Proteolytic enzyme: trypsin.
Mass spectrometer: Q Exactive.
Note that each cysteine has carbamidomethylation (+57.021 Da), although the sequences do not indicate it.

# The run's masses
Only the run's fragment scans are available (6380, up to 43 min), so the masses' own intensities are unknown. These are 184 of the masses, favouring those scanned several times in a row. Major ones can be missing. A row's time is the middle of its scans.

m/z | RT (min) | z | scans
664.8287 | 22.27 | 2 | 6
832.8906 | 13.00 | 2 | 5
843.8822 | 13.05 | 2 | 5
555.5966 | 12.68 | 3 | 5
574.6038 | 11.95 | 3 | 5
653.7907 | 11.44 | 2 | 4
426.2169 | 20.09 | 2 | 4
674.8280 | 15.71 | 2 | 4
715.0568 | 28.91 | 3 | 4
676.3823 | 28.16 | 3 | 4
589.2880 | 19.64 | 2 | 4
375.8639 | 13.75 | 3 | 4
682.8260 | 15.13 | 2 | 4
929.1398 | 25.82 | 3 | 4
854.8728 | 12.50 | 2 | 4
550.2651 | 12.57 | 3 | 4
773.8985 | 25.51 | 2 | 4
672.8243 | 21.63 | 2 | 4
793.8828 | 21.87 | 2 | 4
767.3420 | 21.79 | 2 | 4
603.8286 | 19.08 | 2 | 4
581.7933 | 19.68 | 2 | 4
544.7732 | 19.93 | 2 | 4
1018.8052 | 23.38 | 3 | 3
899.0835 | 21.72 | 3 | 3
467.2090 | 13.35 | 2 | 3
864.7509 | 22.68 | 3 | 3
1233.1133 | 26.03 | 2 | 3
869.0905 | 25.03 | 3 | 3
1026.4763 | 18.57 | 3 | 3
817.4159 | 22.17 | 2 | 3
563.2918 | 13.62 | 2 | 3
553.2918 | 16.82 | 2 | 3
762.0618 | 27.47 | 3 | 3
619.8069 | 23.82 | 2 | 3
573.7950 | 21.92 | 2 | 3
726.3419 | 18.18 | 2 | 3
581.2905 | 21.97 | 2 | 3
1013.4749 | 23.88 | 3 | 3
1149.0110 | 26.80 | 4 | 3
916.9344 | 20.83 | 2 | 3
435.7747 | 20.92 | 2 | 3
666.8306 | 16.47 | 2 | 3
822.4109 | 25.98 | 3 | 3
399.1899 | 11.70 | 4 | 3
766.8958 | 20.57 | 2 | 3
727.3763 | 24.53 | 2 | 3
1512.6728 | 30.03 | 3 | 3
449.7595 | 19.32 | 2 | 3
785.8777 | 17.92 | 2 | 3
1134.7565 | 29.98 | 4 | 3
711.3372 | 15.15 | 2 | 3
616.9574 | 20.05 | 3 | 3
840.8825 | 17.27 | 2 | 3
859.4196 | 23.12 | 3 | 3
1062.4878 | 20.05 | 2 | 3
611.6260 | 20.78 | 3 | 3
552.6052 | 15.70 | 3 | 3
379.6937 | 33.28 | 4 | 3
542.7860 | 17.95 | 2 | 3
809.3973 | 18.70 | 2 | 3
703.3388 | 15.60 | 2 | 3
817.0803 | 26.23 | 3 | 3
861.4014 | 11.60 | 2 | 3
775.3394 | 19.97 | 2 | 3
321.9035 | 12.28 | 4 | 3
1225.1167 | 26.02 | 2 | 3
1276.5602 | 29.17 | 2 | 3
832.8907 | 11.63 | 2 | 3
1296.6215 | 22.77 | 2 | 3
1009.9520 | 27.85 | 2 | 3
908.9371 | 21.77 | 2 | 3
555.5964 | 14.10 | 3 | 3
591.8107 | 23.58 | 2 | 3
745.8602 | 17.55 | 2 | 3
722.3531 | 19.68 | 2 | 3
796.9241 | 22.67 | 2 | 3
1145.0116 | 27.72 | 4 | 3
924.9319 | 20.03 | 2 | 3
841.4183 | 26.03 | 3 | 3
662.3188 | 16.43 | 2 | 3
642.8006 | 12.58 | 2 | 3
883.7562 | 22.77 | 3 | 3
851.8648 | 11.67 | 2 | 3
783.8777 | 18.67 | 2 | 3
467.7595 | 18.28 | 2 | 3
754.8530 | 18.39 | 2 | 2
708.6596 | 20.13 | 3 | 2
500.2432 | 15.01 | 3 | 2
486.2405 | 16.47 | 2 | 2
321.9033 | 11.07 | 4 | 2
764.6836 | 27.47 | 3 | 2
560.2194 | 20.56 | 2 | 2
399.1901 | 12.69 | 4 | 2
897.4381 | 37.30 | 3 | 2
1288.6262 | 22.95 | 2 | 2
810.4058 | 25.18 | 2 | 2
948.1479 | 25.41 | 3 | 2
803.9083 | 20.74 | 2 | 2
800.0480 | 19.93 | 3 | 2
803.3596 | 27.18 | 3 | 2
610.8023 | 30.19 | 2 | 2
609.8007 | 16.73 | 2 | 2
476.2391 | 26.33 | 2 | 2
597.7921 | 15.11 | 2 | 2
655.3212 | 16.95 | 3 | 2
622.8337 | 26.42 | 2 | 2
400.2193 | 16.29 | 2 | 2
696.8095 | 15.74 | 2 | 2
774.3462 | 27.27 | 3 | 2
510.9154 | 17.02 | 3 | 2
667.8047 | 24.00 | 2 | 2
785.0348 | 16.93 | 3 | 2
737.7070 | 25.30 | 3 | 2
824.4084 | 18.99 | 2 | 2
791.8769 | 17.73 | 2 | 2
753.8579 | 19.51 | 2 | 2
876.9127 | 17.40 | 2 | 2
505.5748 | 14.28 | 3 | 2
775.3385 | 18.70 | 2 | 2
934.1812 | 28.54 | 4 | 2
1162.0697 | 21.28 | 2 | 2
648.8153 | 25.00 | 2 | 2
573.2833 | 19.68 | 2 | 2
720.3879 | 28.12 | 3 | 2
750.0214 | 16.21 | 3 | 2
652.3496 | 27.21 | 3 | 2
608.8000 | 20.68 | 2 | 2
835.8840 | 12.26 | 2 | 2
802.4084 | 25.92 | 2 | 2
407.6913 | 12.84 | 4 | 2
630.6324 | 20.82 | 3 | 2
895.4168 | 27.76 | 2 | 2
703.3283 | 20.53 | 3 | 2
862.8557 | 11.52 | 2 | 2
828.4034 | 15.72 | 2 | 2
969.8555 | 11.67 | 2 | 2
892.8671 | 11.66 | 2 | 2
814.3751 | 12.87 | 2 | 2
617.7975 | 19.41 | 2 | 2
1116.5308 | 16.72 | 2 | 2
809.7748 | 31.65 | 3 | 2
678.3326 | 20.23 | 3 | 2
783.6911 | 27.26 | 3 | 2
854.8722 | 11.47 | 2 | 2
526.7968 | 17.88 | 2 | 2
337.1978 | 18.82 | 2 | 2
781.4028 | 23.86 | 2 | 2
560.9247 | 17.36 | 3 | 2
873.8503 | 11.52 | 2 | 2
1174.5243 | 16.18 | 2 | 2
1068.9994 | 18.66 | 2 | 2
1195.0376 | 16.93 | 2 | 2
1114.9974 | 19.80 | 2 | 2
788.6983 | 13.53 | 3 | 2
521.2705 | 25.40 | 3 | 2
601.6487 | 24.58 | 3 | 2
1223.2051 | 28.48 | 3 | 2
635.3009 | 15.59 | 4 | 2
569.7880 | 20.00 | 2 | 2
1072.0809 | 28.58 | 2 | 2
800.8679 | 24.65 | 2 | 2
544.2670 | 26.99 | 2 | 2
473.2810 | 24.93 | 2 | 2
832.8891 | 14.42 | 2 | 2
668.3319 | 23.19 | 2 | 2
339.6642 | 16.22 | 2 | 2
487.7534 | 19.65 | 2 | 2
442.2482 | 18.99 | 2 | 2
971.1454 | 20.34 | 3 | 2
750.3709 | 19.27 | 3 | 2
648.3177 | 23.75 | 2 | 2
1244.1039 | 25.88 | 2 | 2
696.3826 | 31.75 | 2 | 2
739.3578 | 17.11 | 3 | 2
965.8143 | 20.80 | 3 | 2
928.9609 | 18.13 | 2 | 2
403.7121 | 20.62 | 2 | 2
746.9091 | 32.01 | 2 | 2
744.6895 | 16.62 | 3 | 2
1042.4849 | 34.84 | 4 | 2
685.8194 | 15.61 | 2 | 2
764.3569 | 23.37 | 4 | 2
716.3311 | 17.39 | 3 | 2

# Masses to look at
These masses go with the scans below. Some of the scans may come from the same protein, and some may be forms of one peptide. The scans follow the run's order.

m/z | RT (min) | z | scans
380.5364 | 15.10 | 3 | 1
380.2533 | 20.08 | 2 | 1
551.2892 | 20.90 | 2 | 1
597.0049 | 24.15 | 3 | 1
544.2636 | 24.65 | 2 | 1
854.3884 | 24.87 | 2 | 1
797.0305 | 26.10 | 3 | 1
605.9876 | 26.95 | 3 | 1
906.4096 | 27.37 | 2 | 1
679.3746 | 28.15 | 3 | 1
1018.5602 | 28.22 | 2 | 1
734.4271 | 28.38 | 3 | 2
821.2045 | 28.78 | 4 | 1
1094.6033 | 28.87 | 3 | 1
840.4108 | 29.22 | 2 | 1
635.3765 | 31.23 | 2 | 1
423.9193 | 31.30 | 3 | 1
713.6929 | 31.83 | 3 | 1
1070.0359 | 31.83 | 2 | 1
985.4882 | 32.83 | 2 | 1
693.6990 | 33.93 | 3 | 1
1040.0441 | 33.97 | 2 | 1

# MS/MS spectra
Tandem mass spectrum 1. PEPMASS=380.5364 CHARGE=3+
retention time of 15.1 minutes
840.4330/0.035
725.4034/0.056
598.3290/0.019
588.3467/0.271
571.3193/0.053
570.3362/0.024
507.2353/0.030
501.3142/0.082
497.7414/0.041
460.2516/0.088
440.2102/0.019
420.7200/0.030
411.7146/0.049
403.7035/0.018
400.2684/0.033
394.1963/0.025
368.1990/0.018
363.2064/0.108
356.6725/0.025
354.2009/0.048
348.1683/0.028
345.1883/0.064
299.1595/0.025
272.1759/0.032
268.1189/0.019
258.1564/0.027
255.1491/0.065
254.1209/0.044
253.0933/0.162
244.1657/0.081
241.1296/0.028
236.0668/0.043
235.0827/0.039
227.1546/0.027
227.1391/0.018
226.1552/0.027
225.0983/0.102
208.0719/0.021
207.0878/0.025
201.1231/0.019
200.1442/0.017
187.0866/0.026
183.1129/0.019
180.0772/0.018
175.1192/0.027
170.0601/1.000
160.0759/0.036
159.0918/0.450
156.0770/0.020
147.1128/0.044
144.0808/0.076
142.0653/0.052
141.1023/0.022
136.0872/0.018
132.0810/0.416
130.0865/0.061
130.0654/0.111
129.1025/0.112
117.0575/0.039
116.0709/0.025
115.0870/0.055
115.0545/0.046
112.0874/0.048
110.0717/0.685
Matched peaks:
* 147.11 = y1 +K
* 244.17 = y2 +P
* 400.27 = y3 +R
* 501.31 = y4 +T
* 588.35 = y5 +S
* 725.40 = y6 +H
* 363.21 = y6 2+
* 840.43 = y7 +D
* 420.72 = y7 2+
* 129.10 = y1-H2O
* 130.09 = y1-NH3
* 226.16 = y2-H2O
* 227.14 = y2-NH3
* 570.34 = y5-H2O
* 571.32 = y5-NH3
* 354.20 = y6-H2O 2+
* 411.71 = y7-H2O 2+
* 440.21 = b7-NH3 2+
* 272.18 = a2
* 207.09 = internal HS-H2O
* 225.10 = internal HS
* 253.09 = internal DH
* 258.16 = internal TR
* 345.19 = internal STR
* 110.07 = immonium H
* 112.09 = immonium R-NH3
* 159.09 = immonium W
Top hit: WIDHSTRPK, probability 99%

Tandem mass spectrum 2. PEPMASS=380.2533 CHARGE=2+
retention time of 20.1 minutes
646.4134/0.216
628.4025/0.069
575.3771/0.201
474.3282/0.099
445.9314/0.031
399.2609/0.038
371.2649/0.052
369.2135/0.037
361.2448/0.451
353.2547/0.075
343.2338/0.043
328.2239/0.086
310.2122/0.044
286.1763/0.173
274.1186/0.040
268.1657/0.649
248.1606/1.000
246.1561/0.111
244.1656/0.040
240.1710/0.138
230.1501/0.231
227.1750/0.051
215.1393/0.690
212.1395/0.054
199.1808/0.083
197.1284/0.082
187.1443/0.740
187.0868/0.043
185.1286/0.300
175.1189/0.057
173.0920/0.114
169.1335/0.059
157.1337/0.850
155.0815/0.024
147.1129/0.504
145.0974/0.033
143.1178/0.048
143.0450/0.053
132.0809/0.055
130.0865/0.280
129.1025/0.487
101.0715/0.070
Matched peaks:
* 147.11 = y1 +K
* 248.16 = y2 +T
* 361.24 = y3 +I
* 474.33 = y4 +I
* 575.38 = y5 +T
* 646.41 = y6 +A
* 185.13 = b2 +LA
* 286.18 = b3 +T
* 399.26 = b4 +I
* 129.10 = y1-H2O
* 130.09 = y1-NH3
* 230.15 = y2-H2O
* 343.23 = y3-H2O
* 628.40 = y6-H2O
* 268.17 = b3-H2O
* 157.13 = a2
* 371.26 = a4
* 145.10 = internal AT-CO
* 155.08 = internal AT-H2O
* 173.09 = internal AT
* 187.14 = internal TI-CO
* 197.13 = internal TI-H2O
* 199.18 = internal II-CO
* 215.14 = internal TI
* 227.18 = internal II
* 310.21 = internal TII-H2O
* 328.22 = internal TII
Top hit: LATIITK, probability 99%

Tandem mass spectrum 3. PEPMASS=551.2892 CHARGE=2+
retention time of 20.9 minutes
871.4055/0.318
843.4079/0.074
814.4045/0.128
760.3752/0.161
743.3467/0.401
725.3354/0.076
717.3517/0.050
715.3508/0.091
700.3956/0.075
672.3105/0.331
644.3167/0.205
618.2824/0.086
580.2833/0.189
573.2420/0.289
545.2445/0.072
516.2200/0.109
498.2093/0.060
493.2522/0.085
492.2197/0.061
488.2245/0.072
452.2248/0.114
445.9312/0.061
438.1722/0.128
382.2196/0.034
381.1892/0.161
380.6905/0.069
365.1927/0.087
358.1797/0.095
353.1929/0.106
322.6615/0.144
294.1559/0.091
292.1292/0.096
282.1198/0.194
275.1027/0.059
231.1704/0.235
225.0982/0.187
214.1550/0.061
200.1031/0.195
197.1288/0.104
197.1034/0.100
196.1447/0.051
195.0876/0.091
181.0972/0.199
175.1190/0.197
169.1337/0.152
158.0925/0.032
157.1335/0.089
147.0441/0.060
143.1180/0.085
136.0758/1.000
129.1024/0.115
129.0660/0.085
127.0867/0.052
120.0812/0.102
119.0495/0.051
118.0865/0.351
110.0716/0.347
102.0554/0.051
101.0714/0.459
Matched peaks:
* 118.09 = y1 +V
* 231.17 = y2 +I
* 292.13 = b2 +YQ
* 516.22 = b4 +SH
* 573.24 = b5 +G
* 672.31 = b6 +V
* 743.35 = b7 +A
* 871.41 = b8 +Q
* 275.10 = b2-NH3
* 498.21 = b4-H2O
* 725.34 = b7-H2O
* 488.22 = a4
* 545.24 = a5
* 644.32 = a6
* 715.35 = a7
* 843.41 = a8
* 195.09 = internal HG
* 197.10 = internal SH-CO
* 200.10 = internal AQ
* 225.10 = internal SH
* 282.12 = internal SHG
* 294.16 = internal HGV
* 365.19 = internal HGVA
* 381.19 = internal SHGV
* 101.07 = immonium Q
* 110.07 = immonium H
* 136.08 = immonium Y
Top hit: YQSHGVAQIV, probability 99%

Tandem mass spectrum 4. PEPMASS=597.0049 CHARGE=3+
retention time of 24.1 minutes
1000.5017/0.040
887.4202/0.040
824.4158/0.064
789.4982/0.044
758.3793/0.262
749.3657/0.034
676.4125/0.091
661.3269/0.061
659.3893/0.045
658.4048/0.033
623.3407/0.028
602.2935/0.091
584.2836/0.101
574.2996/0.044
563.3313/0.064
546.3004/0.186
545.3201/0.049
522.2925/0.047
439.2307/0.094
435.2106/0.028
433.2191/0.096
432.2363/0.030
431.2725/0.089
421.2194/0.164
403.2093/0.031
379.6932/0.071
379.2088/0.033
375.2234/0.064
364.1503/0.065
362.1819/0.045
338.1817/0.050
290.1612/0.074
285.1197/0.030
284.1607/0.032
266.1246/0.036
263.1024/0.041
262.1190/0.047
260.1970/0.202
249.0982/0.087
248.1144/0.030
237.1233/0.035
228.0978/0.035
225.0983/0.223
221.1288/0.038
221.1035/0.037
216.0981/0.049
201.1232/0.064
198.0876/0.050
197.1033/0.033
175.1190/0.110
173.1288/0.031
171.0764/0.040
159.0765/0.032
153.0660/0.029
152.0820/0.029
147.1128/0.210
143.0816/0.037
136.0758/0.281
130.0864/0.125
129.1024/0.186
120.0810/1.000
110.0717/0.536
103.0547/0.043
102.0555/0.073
Matched peaks:
* 175.12 = y1 +R
* 431.27 = y3 +QK
* 546.30 = y4 +D
* 661.33 = y5 +D
* 758.38 = y6 +P
* 379.69 = y6 2+
* 887.42 = y7 +E
* 1000.50 = y8 +L
* 266.12 = b2 +QH
* 379.21 = b3 +L
* 563.33 = b5 +AL
* 676.41 = b6 +L
* 789.50 = b7 +L
* 435.21 = y7-H2O 2+
* 248.11 = b2-H2O
* 249.10 = b2-NH3
* 362.18 = b3-NH3
* 432.24 = b4-H2O
* 433.22 = b4-NH3
* 545.32 = b5-H2O
* 658.40 = b6-H2O
* 659.39 = b6-NH3
* 102.06 = immonium E
* 110.07 = immonium H
Top hit: QHLALLLLEPDDQKR, probability 99%

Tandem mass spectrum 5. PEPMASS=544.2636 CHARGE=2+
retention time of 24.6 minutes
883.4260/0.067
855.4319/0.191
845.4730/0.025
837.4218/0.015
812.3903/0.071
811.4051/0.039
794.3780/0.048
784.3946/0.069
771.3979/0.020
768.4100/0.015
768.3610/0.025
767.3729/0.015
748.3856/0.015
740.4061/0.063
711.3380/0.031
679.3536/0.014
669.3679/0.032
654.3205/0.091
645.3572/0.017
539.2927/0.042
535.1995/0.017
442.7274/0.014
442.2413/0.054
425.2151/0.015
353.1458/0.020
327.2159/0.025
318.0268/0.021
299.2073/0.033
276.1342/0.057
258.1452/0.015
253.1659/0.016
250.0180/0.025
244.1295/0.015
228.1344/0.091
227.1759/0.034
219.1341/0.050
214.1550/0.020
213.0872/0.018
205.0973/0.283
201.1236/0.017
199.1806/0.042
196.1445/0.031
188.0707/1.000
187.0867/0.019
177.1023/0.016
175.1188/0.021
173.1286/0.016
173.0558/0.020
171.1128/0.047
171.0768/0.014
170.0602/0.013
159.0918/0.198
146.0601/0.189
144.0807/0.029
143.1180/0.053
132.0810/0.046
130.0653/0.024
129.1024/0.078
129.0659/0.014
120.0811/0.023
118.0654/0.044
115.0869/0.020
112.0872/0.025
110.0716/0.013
Matched peaks:
* 205.10 = y1 +W
* 276.13 = y2 +A
* 173.06 = b2 +DG
* 442.24 = b4 +LR
* 539.29 = b5 +P
* 654.32 = b6 +D
* 711.34 = b7 +G
* 812.39 = b8 +T
* 883.43 = b9 +A
* 187.09 = y1-H2O
* 425.22 = b4-NH3
* 794.38 = b8-H2O
* 258.15 = a3
* 784.39 = a8
* 855.43 = a9
* 327.22 = internal GLR
* 112.09 = immonium R-NH3
* 159.09 = immonium W
Top hit: DGLRPDGTAW, probability 99%

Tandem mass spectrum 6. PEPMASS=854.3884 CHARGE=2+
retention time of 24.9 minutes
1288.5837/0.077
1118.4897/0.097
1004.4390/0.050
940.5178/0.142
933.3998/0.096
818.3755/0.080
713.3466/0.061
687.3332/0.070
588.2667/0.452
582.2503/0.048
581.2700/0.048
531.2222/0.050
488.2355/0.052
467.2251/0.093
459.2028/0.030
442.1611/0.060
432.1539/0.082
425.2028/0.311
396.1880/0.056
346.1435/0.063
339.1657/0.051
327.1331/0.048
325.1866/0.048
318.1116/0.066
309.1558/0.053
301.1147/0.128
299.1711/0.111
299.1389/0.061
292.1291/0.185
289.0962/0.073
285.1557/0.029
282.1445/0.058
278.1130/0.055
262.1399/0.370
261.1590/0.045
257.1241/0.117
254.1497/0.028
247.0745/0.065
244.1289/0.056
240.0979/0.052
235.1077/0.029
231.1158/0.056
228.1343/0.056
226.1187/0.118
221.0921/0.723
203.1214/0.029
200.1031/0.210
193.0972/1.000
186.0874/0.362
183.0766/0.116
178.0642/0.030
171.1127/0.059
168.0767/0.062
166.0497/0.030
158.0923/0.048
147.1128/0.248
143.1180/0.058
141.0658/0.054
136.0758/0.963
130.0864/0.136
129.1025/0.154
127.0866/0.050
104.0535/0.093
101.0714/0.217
Matched peaks:
* 147.11 = y1 +K
* 262.14 = y2 +D
* 425.20 = y3 +Y
* 588.27 = y4 +Y
* 687.33 = y5 +V
* 818.38 = y6 +M
* 933.40 = y7 +D
* 1004.44 = y8 +A
* 1118.49 = y9 +N
* 1288.58 = y11 +GL
* 221.09 = b2 +GY
* 292.13 = b3 +A
* 129.10 = y1-H2O
* 130.09 = y1-NH3
* 244.13 = y2-H2O
* 459.20 = b5-H2O
* 193.10 = a2
* 143.12 = internal GL-CO
* 158.09 = internal QG-CO
* 171.11 = internal GL
* 186.09 = internal QG
* 200.10 = internal AQ
* 203.12 = internal MV-CO
* 228.13 = internal LN
* 231.12 = internal MV
* 235.11 = internal YA
* 247.07 = internal DM
* 257.12 = internal AQG
* 285.16 = internal GLN
* 299.14 = internal YY-CO
* 299.17 = internal QGL
* 301.11 = internal NAD
* 318.11 = internal ADM
* 327.13 = internal YY
* 346.14 = internal DMV
* 432.15 = internal NADM
* 442.16 = internal YYD
* 101.07 = immonium Q
* 104.05 = immonium M
* 136.08 = immonium Y
Top hit: GYAQGLNADMVYYDK, probability 99%

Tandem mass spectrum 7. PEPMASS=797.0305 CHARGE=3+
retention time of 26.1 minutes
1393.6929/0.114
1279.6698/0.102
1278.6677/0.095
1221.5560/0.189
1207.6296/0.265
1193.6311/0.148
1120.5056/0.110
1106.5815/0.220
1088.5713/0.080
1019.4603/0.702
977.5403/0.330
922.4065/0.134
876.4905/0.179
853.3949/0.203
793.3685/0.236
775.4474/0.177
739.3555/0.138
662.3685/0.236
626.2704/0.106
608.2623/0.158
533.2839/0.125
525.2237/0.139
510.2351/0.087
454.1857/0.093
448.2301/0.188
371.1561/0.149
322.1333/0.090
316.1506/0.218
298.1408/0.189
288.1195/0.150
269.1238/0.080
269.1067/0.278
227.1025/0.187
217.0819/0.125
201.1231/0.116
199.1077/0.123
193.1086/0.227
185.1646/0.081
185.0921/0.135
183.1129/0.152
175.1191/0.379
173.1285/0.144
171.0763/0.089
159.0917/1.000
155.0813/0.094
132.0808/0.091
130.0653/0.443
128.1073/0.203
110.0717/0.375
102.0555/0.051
Matched peaks:
* 175.12 = y1 +R
* 533.28 = y4 +TWA
* 793.37 = y6 +ME
* 922.41 = y7 +E
* 1019.46 = y8 +P
* 510.24 = y8 2+
* 1120.51 = y9 +T
* 1221.56 = y10 +T
* 269.11 = b2 +HM
* 454.19 = b4 +AN
* 525.22 = b5 +A
* 626.27 = b6 +T
* 739.36 = b7 +L
* 853.39 = b8 +N
* 322.13 = b3-H2O
* 608.26 = b6-H2O
* 199.11 = internal TP
* 227.10 = internal PE
* 102.06 = immonium E
* 110.07 = immonium H
* 159.09 = immonium W
Top hit: HMANATLNWETTPEMETWAR, probability 99%

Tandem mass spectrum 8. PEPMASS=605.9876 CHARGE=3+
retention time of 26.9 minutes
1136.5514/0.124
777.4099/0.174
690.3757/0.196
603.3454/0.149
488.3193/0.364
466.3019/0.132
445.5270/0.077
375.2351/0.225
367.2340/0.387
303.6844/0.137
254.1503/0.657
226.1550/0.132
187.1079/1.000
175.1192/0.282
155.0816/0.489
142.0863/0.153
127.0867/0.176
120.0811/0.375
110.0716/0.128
Matched peaks:
* 175.12 = y1 +R
* 375.24 = y3 +SI
* 488.32 = y4 +I
* 603.35 = y5 +D
* 690.38 = y6 +S
* 777.41 = y7 +S
* 1136.55 = y12
* 187.11 = a2
* 127.09 = internal PG-CO
* 155.08 = internal PG
* 254.15 = internal VPG
* 367.23 = internal PGVL
* 466.30 = internal PGVLV
Top hit: DVPGVLVTGGGSSSDISIR, probability 90%

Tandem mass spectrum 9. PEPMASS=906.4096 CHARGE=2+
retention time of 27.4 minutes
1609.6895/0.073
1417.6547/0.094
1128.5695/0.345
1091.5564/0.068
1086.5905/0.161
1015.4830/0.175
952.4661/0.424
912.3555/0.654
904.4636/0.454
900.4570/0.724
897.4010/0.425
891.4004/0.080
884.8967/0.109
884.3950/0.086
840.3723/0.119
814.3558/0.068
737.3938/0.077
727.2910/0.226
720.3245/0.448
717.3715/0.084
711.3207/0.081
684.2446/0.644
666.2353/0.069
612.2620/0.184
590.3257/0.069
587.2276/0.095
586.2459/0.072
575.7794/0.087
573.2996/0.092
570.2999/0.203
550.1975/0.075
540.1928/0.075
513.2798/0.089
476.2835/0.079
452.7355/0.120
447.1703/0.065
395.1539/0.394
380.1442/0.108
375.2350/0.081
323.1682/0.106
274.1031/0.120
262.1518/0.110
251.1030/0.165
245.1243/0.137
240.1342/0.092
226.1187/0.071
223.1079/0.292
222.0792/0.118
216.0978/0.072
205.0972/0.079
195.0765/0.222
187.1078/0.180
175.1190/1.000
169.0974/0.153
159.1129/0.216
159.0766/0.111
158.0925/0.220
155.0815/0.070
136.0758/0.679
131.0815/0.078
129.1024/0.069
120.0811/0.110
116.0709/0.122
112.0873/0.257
Matched peaks:
* 175.12 = y1 +R
* 262.15 = y2 +S
* 375.24 = y3 +L
* 476.28 = y4 +T
* 590.33 = y5 +N
* 737.39 = y6 +F
* 900.46 = y7 +Y
* 1015.48 = y8 +D
* 1128.57 = y9 +L
* 1417.65 = y12 +SSD
* 187.11 = b2 +VS
* 395.15 = b4 +AD[Cation:Na]
* 684.24 = b7 +SSD
* 912.36 = b9 +LD
* 158.09 = y1-NH3
* 245.12 = y2-NH3
* 573.30 = y5-NH3
* 169.10 = b2-H2O
* 240.13 = b3-H2O
* 666.24 = b7-H2O
* 159.11 = a2
* 897.40 = precursor-H2O 2+
* 131.08 = internal SA-CO
* 159.08 = internal SA
* 216.10 = internal NT
* 112.09 = immonium R-NH3
* 120.08 = immonium F
* 136.08 = immonium Y
Top hit: VSADSSDLDYFNTLSR plus a sodium ion in place of a proton (+21.982 Da), site not determined, probability 90%

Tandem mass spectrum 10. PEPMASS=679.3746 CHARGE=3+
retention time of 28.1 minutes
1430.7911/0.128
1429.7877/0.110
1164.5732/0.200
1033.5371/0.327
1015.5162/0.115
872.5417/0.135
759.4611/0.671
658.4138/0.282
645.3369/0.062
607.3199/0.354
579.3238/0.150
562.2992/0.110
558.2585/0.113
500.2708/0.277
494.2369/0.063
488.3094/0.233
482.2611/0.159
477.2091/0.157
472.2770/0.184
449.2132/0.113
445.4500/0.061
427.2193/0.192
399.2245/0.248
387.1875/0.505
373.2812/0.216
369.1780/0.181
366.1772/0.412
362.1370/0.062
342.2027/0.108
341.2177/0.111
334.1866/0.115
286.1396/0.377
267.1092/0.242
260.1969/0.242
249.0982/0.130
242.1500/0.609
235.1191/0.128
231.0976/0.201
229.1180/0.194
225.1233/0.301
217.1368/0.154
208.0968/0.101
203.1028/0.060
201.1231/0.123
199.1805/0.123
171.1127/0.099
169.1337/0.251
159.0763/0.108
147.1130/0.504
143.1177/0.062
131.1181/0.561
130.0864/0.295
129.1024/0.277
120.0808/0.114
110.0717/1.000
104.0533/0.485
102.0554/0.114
Matched peaks:
* 147.11 = y1 +K
* 260.20 = y2 +I
* 373.28 = y3 +L
* 488.31 = y4 +D
* 658.41 = y6 +GI
* 759.46 = y7 +T
* 872.54 = y8 +I
* 1429.79 = y13
* 242.15 = b2 +IQ
* 341.22 = b3 +V
* 607.32 = b5 +EH
* 1033.54 = b9
* 1164.57 = b10 +M
* 129.10 = y1-H2O
* 130.09 = y1-NH3
* 225.12 = b2-NH3
* 1015.52 = b9-H2O
* 579.32 = a5
* 143.12 = internal GI-CO
* 159.08 = internal TG
* 171.11 = internal GI
* 201.12 = internal VT
* 203.10 = internal TE-CO
* 229.12 = internal VE
* 231.10 = internal TE
* 235.12 = internal HP
* 249.10 = internal EH-H2O
* 267.11 = internal EH
* 286.14 = internal GID
* 334.19 = internal HPV
* 342.20 = internal IDL
* 362.14 = internal TEM
* 366.18 = internal VEH
* 387.19 = internal TGID
* 399.22 = internal GIDL
* 427.22 = internal PVTE
* 494.24 = internal QVEH
* 558.26 = internal PVTEM
* 102.06 = immonium E
* 104.05 = immonium M
* 110.07 = immonium H
* 1430.79 = y13 isotope
Top hit: IQVEHPVTEMITGIDLIK, probability 99%

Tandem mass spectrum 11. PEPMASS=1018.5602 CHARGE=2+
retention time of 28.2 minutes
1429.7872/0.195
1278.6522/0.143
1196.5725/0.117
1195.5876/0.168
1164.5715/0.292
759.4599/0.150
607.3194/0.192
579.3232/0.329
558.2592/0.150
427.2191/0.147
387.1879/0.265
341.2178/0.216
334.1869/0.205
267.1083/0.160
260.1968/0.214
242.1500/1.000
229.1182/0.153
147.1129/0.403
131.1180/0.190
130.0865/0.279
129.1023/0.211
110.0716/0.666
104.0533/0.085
Same neutral mass as scan 10, in a different charge state and at about the same time. The peaks in common include scan 10's b2, b3, b5, b10, y1, y2, y7 and y13.
Matched peaks:
* 147.11 = y1 +K
* 260.20 = y2 +I
* 759.46 = y7
* 1429.79 = y13
* 242.15 = b2 +IQ
* 341.22 = b3 +V
* 607.32 = b5 +EH
* 1164.57 = b10
* 129.10 = y1-H2O
* 130.09 = y1-NH3
* 579.32 = a5
* 229.12 = internal VE
* 267.11 = internal EH
* 334.19 = internal HPV
* 387.19 = internal TGID
* 427.22 = internal PVTE
* 558.26 = internal PVTEM
* 104.05 = immonium M
* 110.07 = immonium H
Top hit: IQVEHPVTEMITGIDLIK, probability 90%

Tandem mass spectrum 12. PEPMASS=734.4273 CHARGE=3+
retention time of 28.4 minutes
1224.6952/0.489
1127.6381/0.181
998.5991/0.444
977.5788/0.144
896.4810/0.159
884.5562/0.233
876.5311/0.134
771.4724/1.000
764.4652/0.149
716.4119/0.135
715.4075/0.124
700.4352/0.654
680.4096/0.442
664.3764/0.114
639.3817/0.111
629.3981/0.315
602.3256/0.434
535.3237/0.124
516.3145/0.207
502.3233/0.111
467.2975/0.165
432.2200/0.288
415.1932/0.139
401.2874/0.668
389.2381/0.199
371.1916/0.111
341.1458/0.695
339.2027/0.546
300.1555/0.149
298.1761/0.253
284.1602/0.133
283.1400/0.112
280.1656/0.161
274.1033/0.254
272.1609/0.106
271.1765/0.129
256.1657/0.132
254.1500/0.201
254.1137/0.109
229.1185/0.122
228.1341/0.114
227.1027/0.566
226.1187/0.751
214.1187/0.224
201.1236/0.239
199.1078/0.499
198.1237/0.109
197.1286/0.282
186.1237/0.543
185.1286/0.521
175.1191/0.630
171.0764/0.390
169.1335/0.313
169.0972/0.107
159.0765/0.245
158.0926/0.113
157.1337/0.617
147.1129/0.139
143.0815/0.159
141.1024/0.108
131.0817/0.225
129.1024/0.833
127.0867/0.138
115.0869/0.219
Matched peaks:
* 175.12 = y1 +R
* 401.29 = y3 +LI
* 516.31 = y4 +D
* 629.40 = y5 +I
* 700.44 = y6 +A
* 771.47 = y7 +A
* 884.56 = y8 +L
* 998.60 = y9 +N
* 1127.64 = y10 +E
* 1224.70 = y11 +P
* 214.12 = b2 +NV
* 680.41 = b6
* 389.24 = b7 2+ +P
* 876.53 = b8 +V
* 977.58 = b9 +T
* 158.09 = y1-NH3
* 271.18 = y2-NH3
* 186.12 = a2
* 256.17 = internal LAA
* 280.17 = internal PVT-H2O
* 298.18 = internal PVT
* 300.16 = internal AID
* 339.20 = internal PQL
* 341.15 = internal PEN
* 371.19 = internal AAID
* 467.30 = internal KPQL
* 535.32 = internal PQLPV
Top hit: NVKPQLPVTPENLAAIDLIR, probability 99%

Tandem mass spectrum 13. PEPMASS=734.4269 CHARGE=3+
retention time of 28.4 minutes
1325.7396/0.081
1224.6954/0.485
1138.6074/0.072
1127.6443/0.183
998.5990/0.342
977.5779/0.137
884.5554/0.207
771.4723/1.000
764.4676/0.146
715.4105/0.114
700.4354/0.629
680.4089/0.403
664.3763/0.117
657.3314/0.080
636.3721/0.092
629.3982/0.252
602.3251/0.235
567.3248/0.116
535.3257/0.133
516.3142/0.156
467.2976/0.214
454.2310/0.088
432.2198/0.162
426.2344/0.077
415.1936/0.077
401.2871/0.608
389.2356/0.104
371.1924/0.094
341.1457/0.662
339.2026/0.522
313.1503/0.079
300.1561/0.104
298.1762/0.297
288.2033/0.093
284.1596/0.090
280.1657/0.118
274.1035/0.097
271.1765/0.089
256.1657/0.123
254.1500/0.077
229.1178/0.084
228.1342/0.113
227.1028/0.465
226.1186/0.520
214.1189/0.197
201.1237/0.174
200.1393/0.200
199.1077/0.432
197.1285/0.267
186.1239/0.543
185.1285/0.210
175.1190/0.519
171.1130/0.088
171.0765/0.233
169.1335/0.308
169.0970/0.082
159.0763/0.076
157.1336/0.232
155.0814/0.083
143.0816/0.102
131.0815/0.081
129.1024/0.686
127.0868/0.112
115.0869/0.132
Same precursor as scan 12 and at about the same time. The peaks in common include that scan's y4, y5, y6, y7, y8, y9, y10 and y11.
Matched peaks:
* 175.12 = y1 +R
* 288.20 = y2 +I
* 401.29 = y3 +L
* 516.31 = y4 +D
* 629.40 = y5 +I
* 700.44 = y6 +A
* 771.47 = y7 +A
* 884.56 = y8 +L
* 998.60 = y9 +N
* 1127.64 = y10 +E
* 1224.70 = y11 +P
* 1325.74 = y12 +T
* 214.12 = b2 +NV
* 567.32 = b5 +KPQ
* 680.41 = b6 +L
* 389.24 = b7 2+ +P
* 977.58 = b9 +VT
* 271.18 = y2-NH3
* 186.12 = a2
* 115.09 = internal AA-CO
* 143.08 = internal AA
* 157.13 = internal LA-CO
* 169.13 = internal PV-CO
* 171.11 = internal TP-CO
* 185.13 = internal LA
* 197.13 = internal PV
* 199.11 = internal TP
* 200.14 = internal NL-CO
* 201.12 = internal VT
* 226.12 = internal PQ
* 227.10 = internal PE
* 228.13 = internal NL
* 229.12 = internal ID
* 256.17 = internal LAA
* 280.17 = internal PVT-H2O
* 298.18 = internal PVT
* 300.16 = internal AID
* 339.20 = internal PQL
* 341.15 = internal PEN
* 371.19 = internal AAID
* 454.23 = internal PENL
* 467.30 = internal KPQL
* 535.33 = internal PQLPV
* 636.37 = internal PQLPVT
Top hit: NVKPQLPVTPENLAAIDLIR, probability 99%

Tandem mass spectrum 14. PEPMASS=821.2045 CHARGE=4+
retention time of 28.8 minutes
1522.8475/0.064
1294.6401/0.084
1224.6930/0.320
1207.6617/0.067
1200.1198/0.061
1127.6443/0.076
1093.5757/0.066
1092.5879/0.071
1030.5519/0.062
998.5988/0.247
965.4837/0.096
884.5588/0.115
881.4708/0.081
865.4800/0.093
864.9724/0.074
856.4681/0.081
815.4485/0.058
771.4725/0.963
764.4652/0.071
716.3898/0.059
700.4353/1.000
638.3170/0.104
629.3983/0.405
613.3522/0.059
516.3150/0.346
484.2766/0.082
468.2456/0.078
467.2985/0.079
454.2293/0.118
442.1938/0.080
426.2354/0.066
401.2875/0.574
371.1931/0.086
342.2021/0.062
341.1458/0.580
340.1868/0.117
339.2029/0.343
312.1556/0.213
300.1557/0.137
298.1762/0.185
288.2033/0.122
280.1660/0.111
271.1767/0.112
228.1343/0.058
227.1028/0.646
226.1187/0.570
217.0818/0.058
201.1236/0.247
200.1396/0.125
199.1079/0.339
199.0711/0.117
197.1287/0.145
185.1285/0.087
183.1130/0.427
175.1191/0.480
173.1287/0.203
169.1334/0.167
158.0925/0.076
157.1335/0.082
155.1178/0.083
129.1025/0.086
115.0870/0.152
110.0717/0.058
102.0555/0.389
Relative to scan 12, the neutral mass is about 1080.53 Da heavier. Shared peaks include that scan's y4, y5, y6, y7, y8, y9, y10 and y11. Moved by the same mass: scan 12's b2 to 1294.64 (b11 here).
Matched peaks:
* 175.12 = y1 +R
* 288.20 = y2 +I
* 401.29 = y3 +L
* 516.32 = y4 +D
* 629.40 = y5 +I
* 700.44 = y6 +A
* 771.47 = y7 +A
* 884.56 = y8 +L
* 998.60 = y9 +N
* 1127.64 = y10 +E
* 1224.69 = y11 +P
* 201.12 = b2 +LS
* 1294.64 = b11
* 158.09 = y1-NH3
* 271.18 = y2-NH3
* 1207.66 = y11-NH3
* 183.11 = b2-H2O
* 312.16 = b3-H2O
* 173.13 = a2
* 157.13 = internal LA-CO
* 169.13 = internal PV-CO
* 185.13 = internal LA
* 197.13 = internal PV
* 199.07 = internal SE-H2O
* 199.11 = internal TP
* 200.14 = internal NL-CO
* 217.08 = internal SE
* 226.12 = internal PQ
* 227.10 = internal EP
* 228.13 = internal NL
* 280.17 = internal PVT-H2O
* 298.18 = internal PVT
* 300.16 = internal AID
* 339.20 = internal PQL
* 340.19 = internal PEI
* 341.15 = internal PEN
* 342.20 = internal IDL
* 371.19 = internal EIQ
* 442.19 = internal TPEN
* 454.23 = internal PENL
* 467.30 = internal KPQL
* 468.25 = internal PEIQ
* 638.32 = internal PVTPEN
* 102.06 = immonium E
* 110.07 = immonium H
Top hit: LSEPEIQFHNVKPQLPVTPENLAAIDLIR, probability 90%

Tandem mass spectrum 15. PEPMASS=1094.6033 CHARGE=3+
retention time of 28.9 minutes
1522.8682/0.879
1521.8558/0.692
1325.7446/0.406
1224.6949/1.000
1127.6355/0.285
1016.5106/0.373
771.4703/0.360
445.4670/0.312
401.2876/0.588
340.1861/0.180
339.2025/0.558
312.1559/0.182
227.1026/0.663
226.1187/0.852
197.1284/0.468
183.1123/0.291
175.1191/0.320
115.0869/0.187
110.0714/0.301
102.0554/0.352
Same neutral mass as scan 14, in a different charge state and at about the same time. The peaks in common include that scan's y1, y3, y7, y10 and y11.
Matched peaks:
* 175.12 = y1 +R
* 401.29 = y3 +LI
* 771.47 = y7
* 1127.64 = y10 +ENL
* 1224.69 = y11 +P
* 1325.74 = y12 +T
* 1521.86 = y14 +PV
* 183.11 = b2-H2O
* 312.16 = b3-H2O
* 197.13 = internal PV
* 226.12 = internal PQ
* 227.10 = internal EP
* 339.20 = internal PQL
* 340.19 = internal PEI
* 102.06 = immonium E
* 110.07 = immonium H
* 1522.87 = y14 isotope
Top hit: LSEPEIQFHNVKPQLPVTPENLAAIDLIR, probability 90%

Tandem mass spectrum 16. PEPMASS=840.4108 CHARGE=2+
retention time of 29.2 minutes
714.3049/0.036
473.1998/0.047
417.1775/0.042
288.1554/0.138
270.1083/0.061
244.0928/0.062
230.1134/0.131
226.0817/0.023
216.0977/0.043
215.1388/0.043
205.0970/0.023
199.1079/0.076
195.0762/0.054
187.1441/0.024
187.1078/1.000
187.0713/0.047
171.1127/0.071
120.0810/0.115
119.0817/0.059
Matched peaks:
* 187.11 = y2 +PA
* 288.16 = y3 +T
* 230.11 = b2 +TQ
* 473.20 = b4 +NE
* 714.30 = b7-H2O
* 171.11 = internal TP-CO
* 187.07 = internal GE
* 187.14 = internal TI-CO
* 199.11 = internal TP
* 205.10 = internal FG
* 215.14 = internal TI
* 216.10 = internal NE-CO
* 226.08 = internal NE-H2O
* 244.09 = internal NE
* 120.08 = immonium F
Top hit: TQNESTAIFGETITPA, probability 90%

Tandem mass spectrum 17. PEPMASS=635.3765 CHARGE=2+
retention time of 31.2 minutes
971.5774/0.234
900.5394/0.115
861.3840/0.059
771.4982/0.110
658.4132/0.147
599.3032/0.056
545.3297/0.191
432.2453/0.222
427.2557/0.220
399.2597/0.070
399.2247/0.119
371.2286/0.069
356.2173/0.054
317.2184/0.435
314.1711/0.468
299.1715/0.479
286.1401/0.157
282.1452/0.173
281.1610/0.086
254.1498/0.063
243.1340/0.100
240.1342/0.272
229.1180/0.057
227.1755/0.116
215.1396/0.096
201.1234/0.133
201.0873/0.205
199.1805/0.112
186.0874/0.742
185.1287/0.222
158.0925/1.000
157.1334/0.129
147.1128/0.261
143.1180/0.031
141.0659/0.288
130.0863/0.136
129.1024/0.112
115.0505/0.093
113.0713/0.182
Matched peaks:
* 147.11 = y1 +K
* 317.22 = y3 +GI
* 432.25 = y4 +D
* 545.33 = y5 +I
* 658.41 = y6 +I
* 771.50 = y7 +L
* 900.54 = y8 +E
* 971.58 = y9 +A
* 186.09 = b2 +NA
* 299.17 = b3 +L
* 129.10 = y1-H2O
* 130.09 = y1-NH3
* 281.16 = b3-H2O
* 282.15 = b3-NH3
* 158.09 = a2
* 157.13 = internal AL-CO
* 185.13 = internal AL
* 199.18 = internal LI-CO
* 201.09 = internal AE
* 201.12 = internal ID-CO
* 215.14 = internal EL-CO
* 227.18 = internal LI
* 229.12 = internal ID
* 243.13 = internal EL
* 286.14 = internal IDG
* 314.17 = internal LAE
* 356.22 = internal ELI
* 399.22 = internal IIDG
* 427.26 = internal LAEL
Top hit: NALAELIIDGIK, probability 99%

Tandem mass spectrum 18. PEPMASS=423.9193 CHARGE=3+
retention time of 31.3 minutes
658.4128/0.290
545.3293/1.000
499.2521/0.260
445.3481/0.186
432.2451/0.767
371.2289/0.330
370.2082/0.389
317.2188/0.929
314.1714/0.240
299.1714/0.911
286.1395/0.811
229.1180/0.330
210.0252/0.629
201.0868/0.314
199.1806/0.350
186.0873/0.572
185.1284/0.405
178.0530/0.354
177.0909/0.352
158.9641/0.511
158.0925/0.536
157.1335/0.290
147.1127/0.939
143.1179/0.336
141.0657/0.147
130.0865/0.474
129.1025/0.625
The same neutral mass as scan 17, at another charge and at about the same time. Shared peaks include scan 17's b2, b3, y1, y3, y4, y5 and y6.
Matched peaks:
* 147.11 = y1 +K
* 317.22 = y3 +GI
* 432.25 = y4 +D
* 545.33 = y5 +I
* 658.41 = y6 +I
* 186.09 = b2 +NA
* 299.17 = b3 +L
* 370.21 = b4 +A
* 499.25 = b5 +E
* 129.10 = y1-H2O
* 130.09 = y1-NH3
* 158.09 = a2
* 157.13 = internal AL-CO
* 185.13 = internal AL
* 201.09 = internal AE
* 229.12 = internal ID
* 286.14 = internal IDG
* 314.17 = internal LAE
Top hit: NALAELIIDGIK, probability 99%

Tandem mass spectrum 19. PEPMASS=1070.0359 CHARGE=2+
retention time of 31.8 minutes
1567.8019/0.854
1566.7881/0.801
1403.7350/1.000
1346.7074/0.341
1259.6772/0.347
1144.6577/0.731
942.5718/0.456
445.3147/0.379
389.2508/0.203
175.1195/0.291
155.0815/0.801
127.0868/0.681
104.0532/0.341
Matched peaks:
* 175.12 = y1 +R
* 389.25 = y3 +IT
* 942.57 = y9
* 1144.66 = y11 +AM
* 1259.68 = y12 +D
* 1346.71 = y13 +S
* 1403.74 = y14 +G
* 1566.79 = y15 +Y
* 155.08 = b2 +GP
* 127.09 = a2
* 104.05 = immonium M
* 1567.80 = y15 isotope
Top hit: GPMSSLYGSDAMGGVINIITR, probability 90%

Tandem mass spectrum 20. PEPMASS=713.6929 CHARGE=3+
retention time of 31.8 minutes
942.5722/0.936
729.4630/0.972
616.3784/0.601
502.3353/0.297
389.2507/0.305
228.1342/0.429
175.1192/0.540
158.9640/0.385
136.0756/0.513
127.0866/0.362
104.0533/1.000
The same neutral mass as scan 19, in a different charge state and at about the same time. Shared peaks include scan 19's y1, y3 and y9.
Matched peaks:
* 175.12 = y1 +R
* 389.25 = y3 +IT
* 502.34 = y4 +I
* 616.38 = y5 +N
* 729.46 = y6 +I
* 942.57 = y9 +GGV
* 127.09 = a2
* 228.13 = internal IN
* 104.05 = immonium M
* 136.08 = immonium Y
Top hit: GPMSSLYGSDAMGGVINIITR, probability 90%

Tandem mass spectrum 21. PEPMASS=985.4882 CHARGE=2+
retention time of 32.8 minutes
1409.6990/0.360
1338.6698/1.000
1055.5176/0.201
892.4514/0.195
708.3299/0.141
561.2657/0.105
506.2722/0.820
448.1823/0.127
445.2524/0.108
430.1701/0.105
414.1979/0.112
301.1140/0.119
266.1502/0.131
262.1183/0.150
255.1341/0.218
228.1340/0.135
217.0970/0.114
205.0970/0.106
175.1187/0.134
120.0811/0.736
Matched peaks:
* 175.12 = y1 +R
* 506.27 = y4 +SPF
* 708.33 = y6 +SD
* 892.45 = y8 +AL
* 1055.52 = y9 +Y
* 1338.67 = y12 +PSV
* 1409.70 = y13 +A
* 448.18 = b5
* 561.27 = b6 +L
* 430.17 = b5-H2O
* 205.10 = internal FG
* 228.13 = internal GGL
* 262.12 = internal FGG
* 120.08 = immonium F
Top hit: DAFGGLAPSVYALSDSPFR, probability 90%

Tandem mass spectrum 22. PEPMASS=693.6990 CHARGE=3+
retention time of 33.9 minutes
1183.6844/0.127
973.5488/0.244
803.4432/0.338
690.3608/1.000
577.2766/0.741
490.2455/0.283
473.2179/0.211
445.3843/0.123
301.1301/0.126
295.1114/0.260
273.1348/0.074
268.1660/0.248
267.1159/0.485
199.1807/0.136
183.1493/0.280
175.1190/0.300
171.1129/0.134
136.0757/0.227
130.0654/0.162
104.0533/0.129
Matched peaks:
* 175.12 = y1 +R
* 490.25 = y4 +PSM
* 577.28 = y5 +S
* 690.36 = y6 +I
* 803.44 = y7 +I
* 973.55 = y9 +GL
* 1183.68 = y11 +PI
* 295.11 = b2 +MY
* 473.22 = y4-NH3
* 267.12 = a2
* 171.11 = internal IG
* 268.17 = internal PIG
* 273.13 = internal NW-CO
* 301.13 = internal NW
* 104.05 = immonium M
* 136.08 = immonium Y
Top hit: MYVNWTTPIGLIISPSMR, probability 90%

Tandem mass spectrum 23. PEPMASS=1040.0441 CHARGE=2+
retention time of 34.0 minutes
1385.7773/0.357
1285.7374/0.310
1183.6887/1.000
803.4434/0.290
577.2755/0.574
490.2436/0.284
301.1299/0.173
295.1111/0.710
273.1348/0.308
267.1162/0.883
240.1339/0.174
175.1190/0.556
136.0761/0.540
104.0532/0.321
Same neutral mass as scan 22, at another charge and at about the same time. The peaks in common include that scan's b2, y1, y4, y5, y7 and y11.
Matched peaks:
* 175.12 = y1 +R
* 490.24 = y4 +PSM
* 577.28 = y5 +S
* 803.44 = y7 +II
* 1183.69 = y11
* 1385.78 = y13 +TT
* 295.11 = b2 +MY
* 267.12 = a2
* 273.13 = internal NW-CO
* 301.13 = internal NW
* 104.05 = immonium M
* 136.08 = immonium Y
Top hit: MYVNWTTPIGLIISPSMR, probability 90%

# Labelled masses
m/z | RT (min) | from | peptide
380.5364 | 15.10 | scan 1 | WIDHSTRPK
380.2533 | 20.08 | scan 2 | LATIITK
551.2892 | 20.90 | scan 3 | YQSHGVAQIV
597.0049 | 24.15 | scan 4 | QHLALLLLEPDDQKR
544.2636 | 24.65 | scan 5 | DGLRPDGTAW
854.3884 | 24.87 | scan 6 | GYAQGLNADMVYYDK
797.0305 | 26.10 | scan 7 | HMANATLNWETTPEMETWAR
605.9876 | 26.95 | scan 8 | DVPGVLVTGGGSSSDISIR
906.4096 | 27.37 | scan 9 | VSADSSDLDYFNTLSR, carrying a sodium ion in place of a proton (+21.982 Da) at an undetermined site
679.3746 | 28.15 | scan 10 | IQVEHPVTEMITGIDLIK
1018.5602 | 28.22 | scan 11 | IQVEHPVTEMITGIDLIK
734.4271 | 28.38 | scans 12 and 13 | NVKPQLPVTPENLAAIDLIR
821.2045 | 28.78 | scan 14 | LSEPEIQFHNVKPQLPVTPENLAAIDLIR
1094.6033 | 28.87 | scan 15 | LSEPEIQFHNVKPQLPVTPENLAAIDLIR
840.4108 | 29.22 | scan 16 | TQNESTAIFGETITPA
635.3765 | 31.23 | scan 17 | NALAELIIDGIK
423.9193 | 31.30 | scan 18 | NALAELIIDGIK
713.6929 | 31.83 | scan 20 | GPMSSLYGSDAMGGVINIITR
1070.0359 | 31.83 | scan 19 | GPMSSLYGSDAMGGVINIITR
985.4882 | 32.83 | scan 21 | DAFGGLAPSVYALSDSPFR
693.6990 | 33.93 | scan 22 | MYVNWTTPIGLIISPSMR
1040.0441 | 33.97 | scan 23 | MYVNWTTPIGLIISPSMR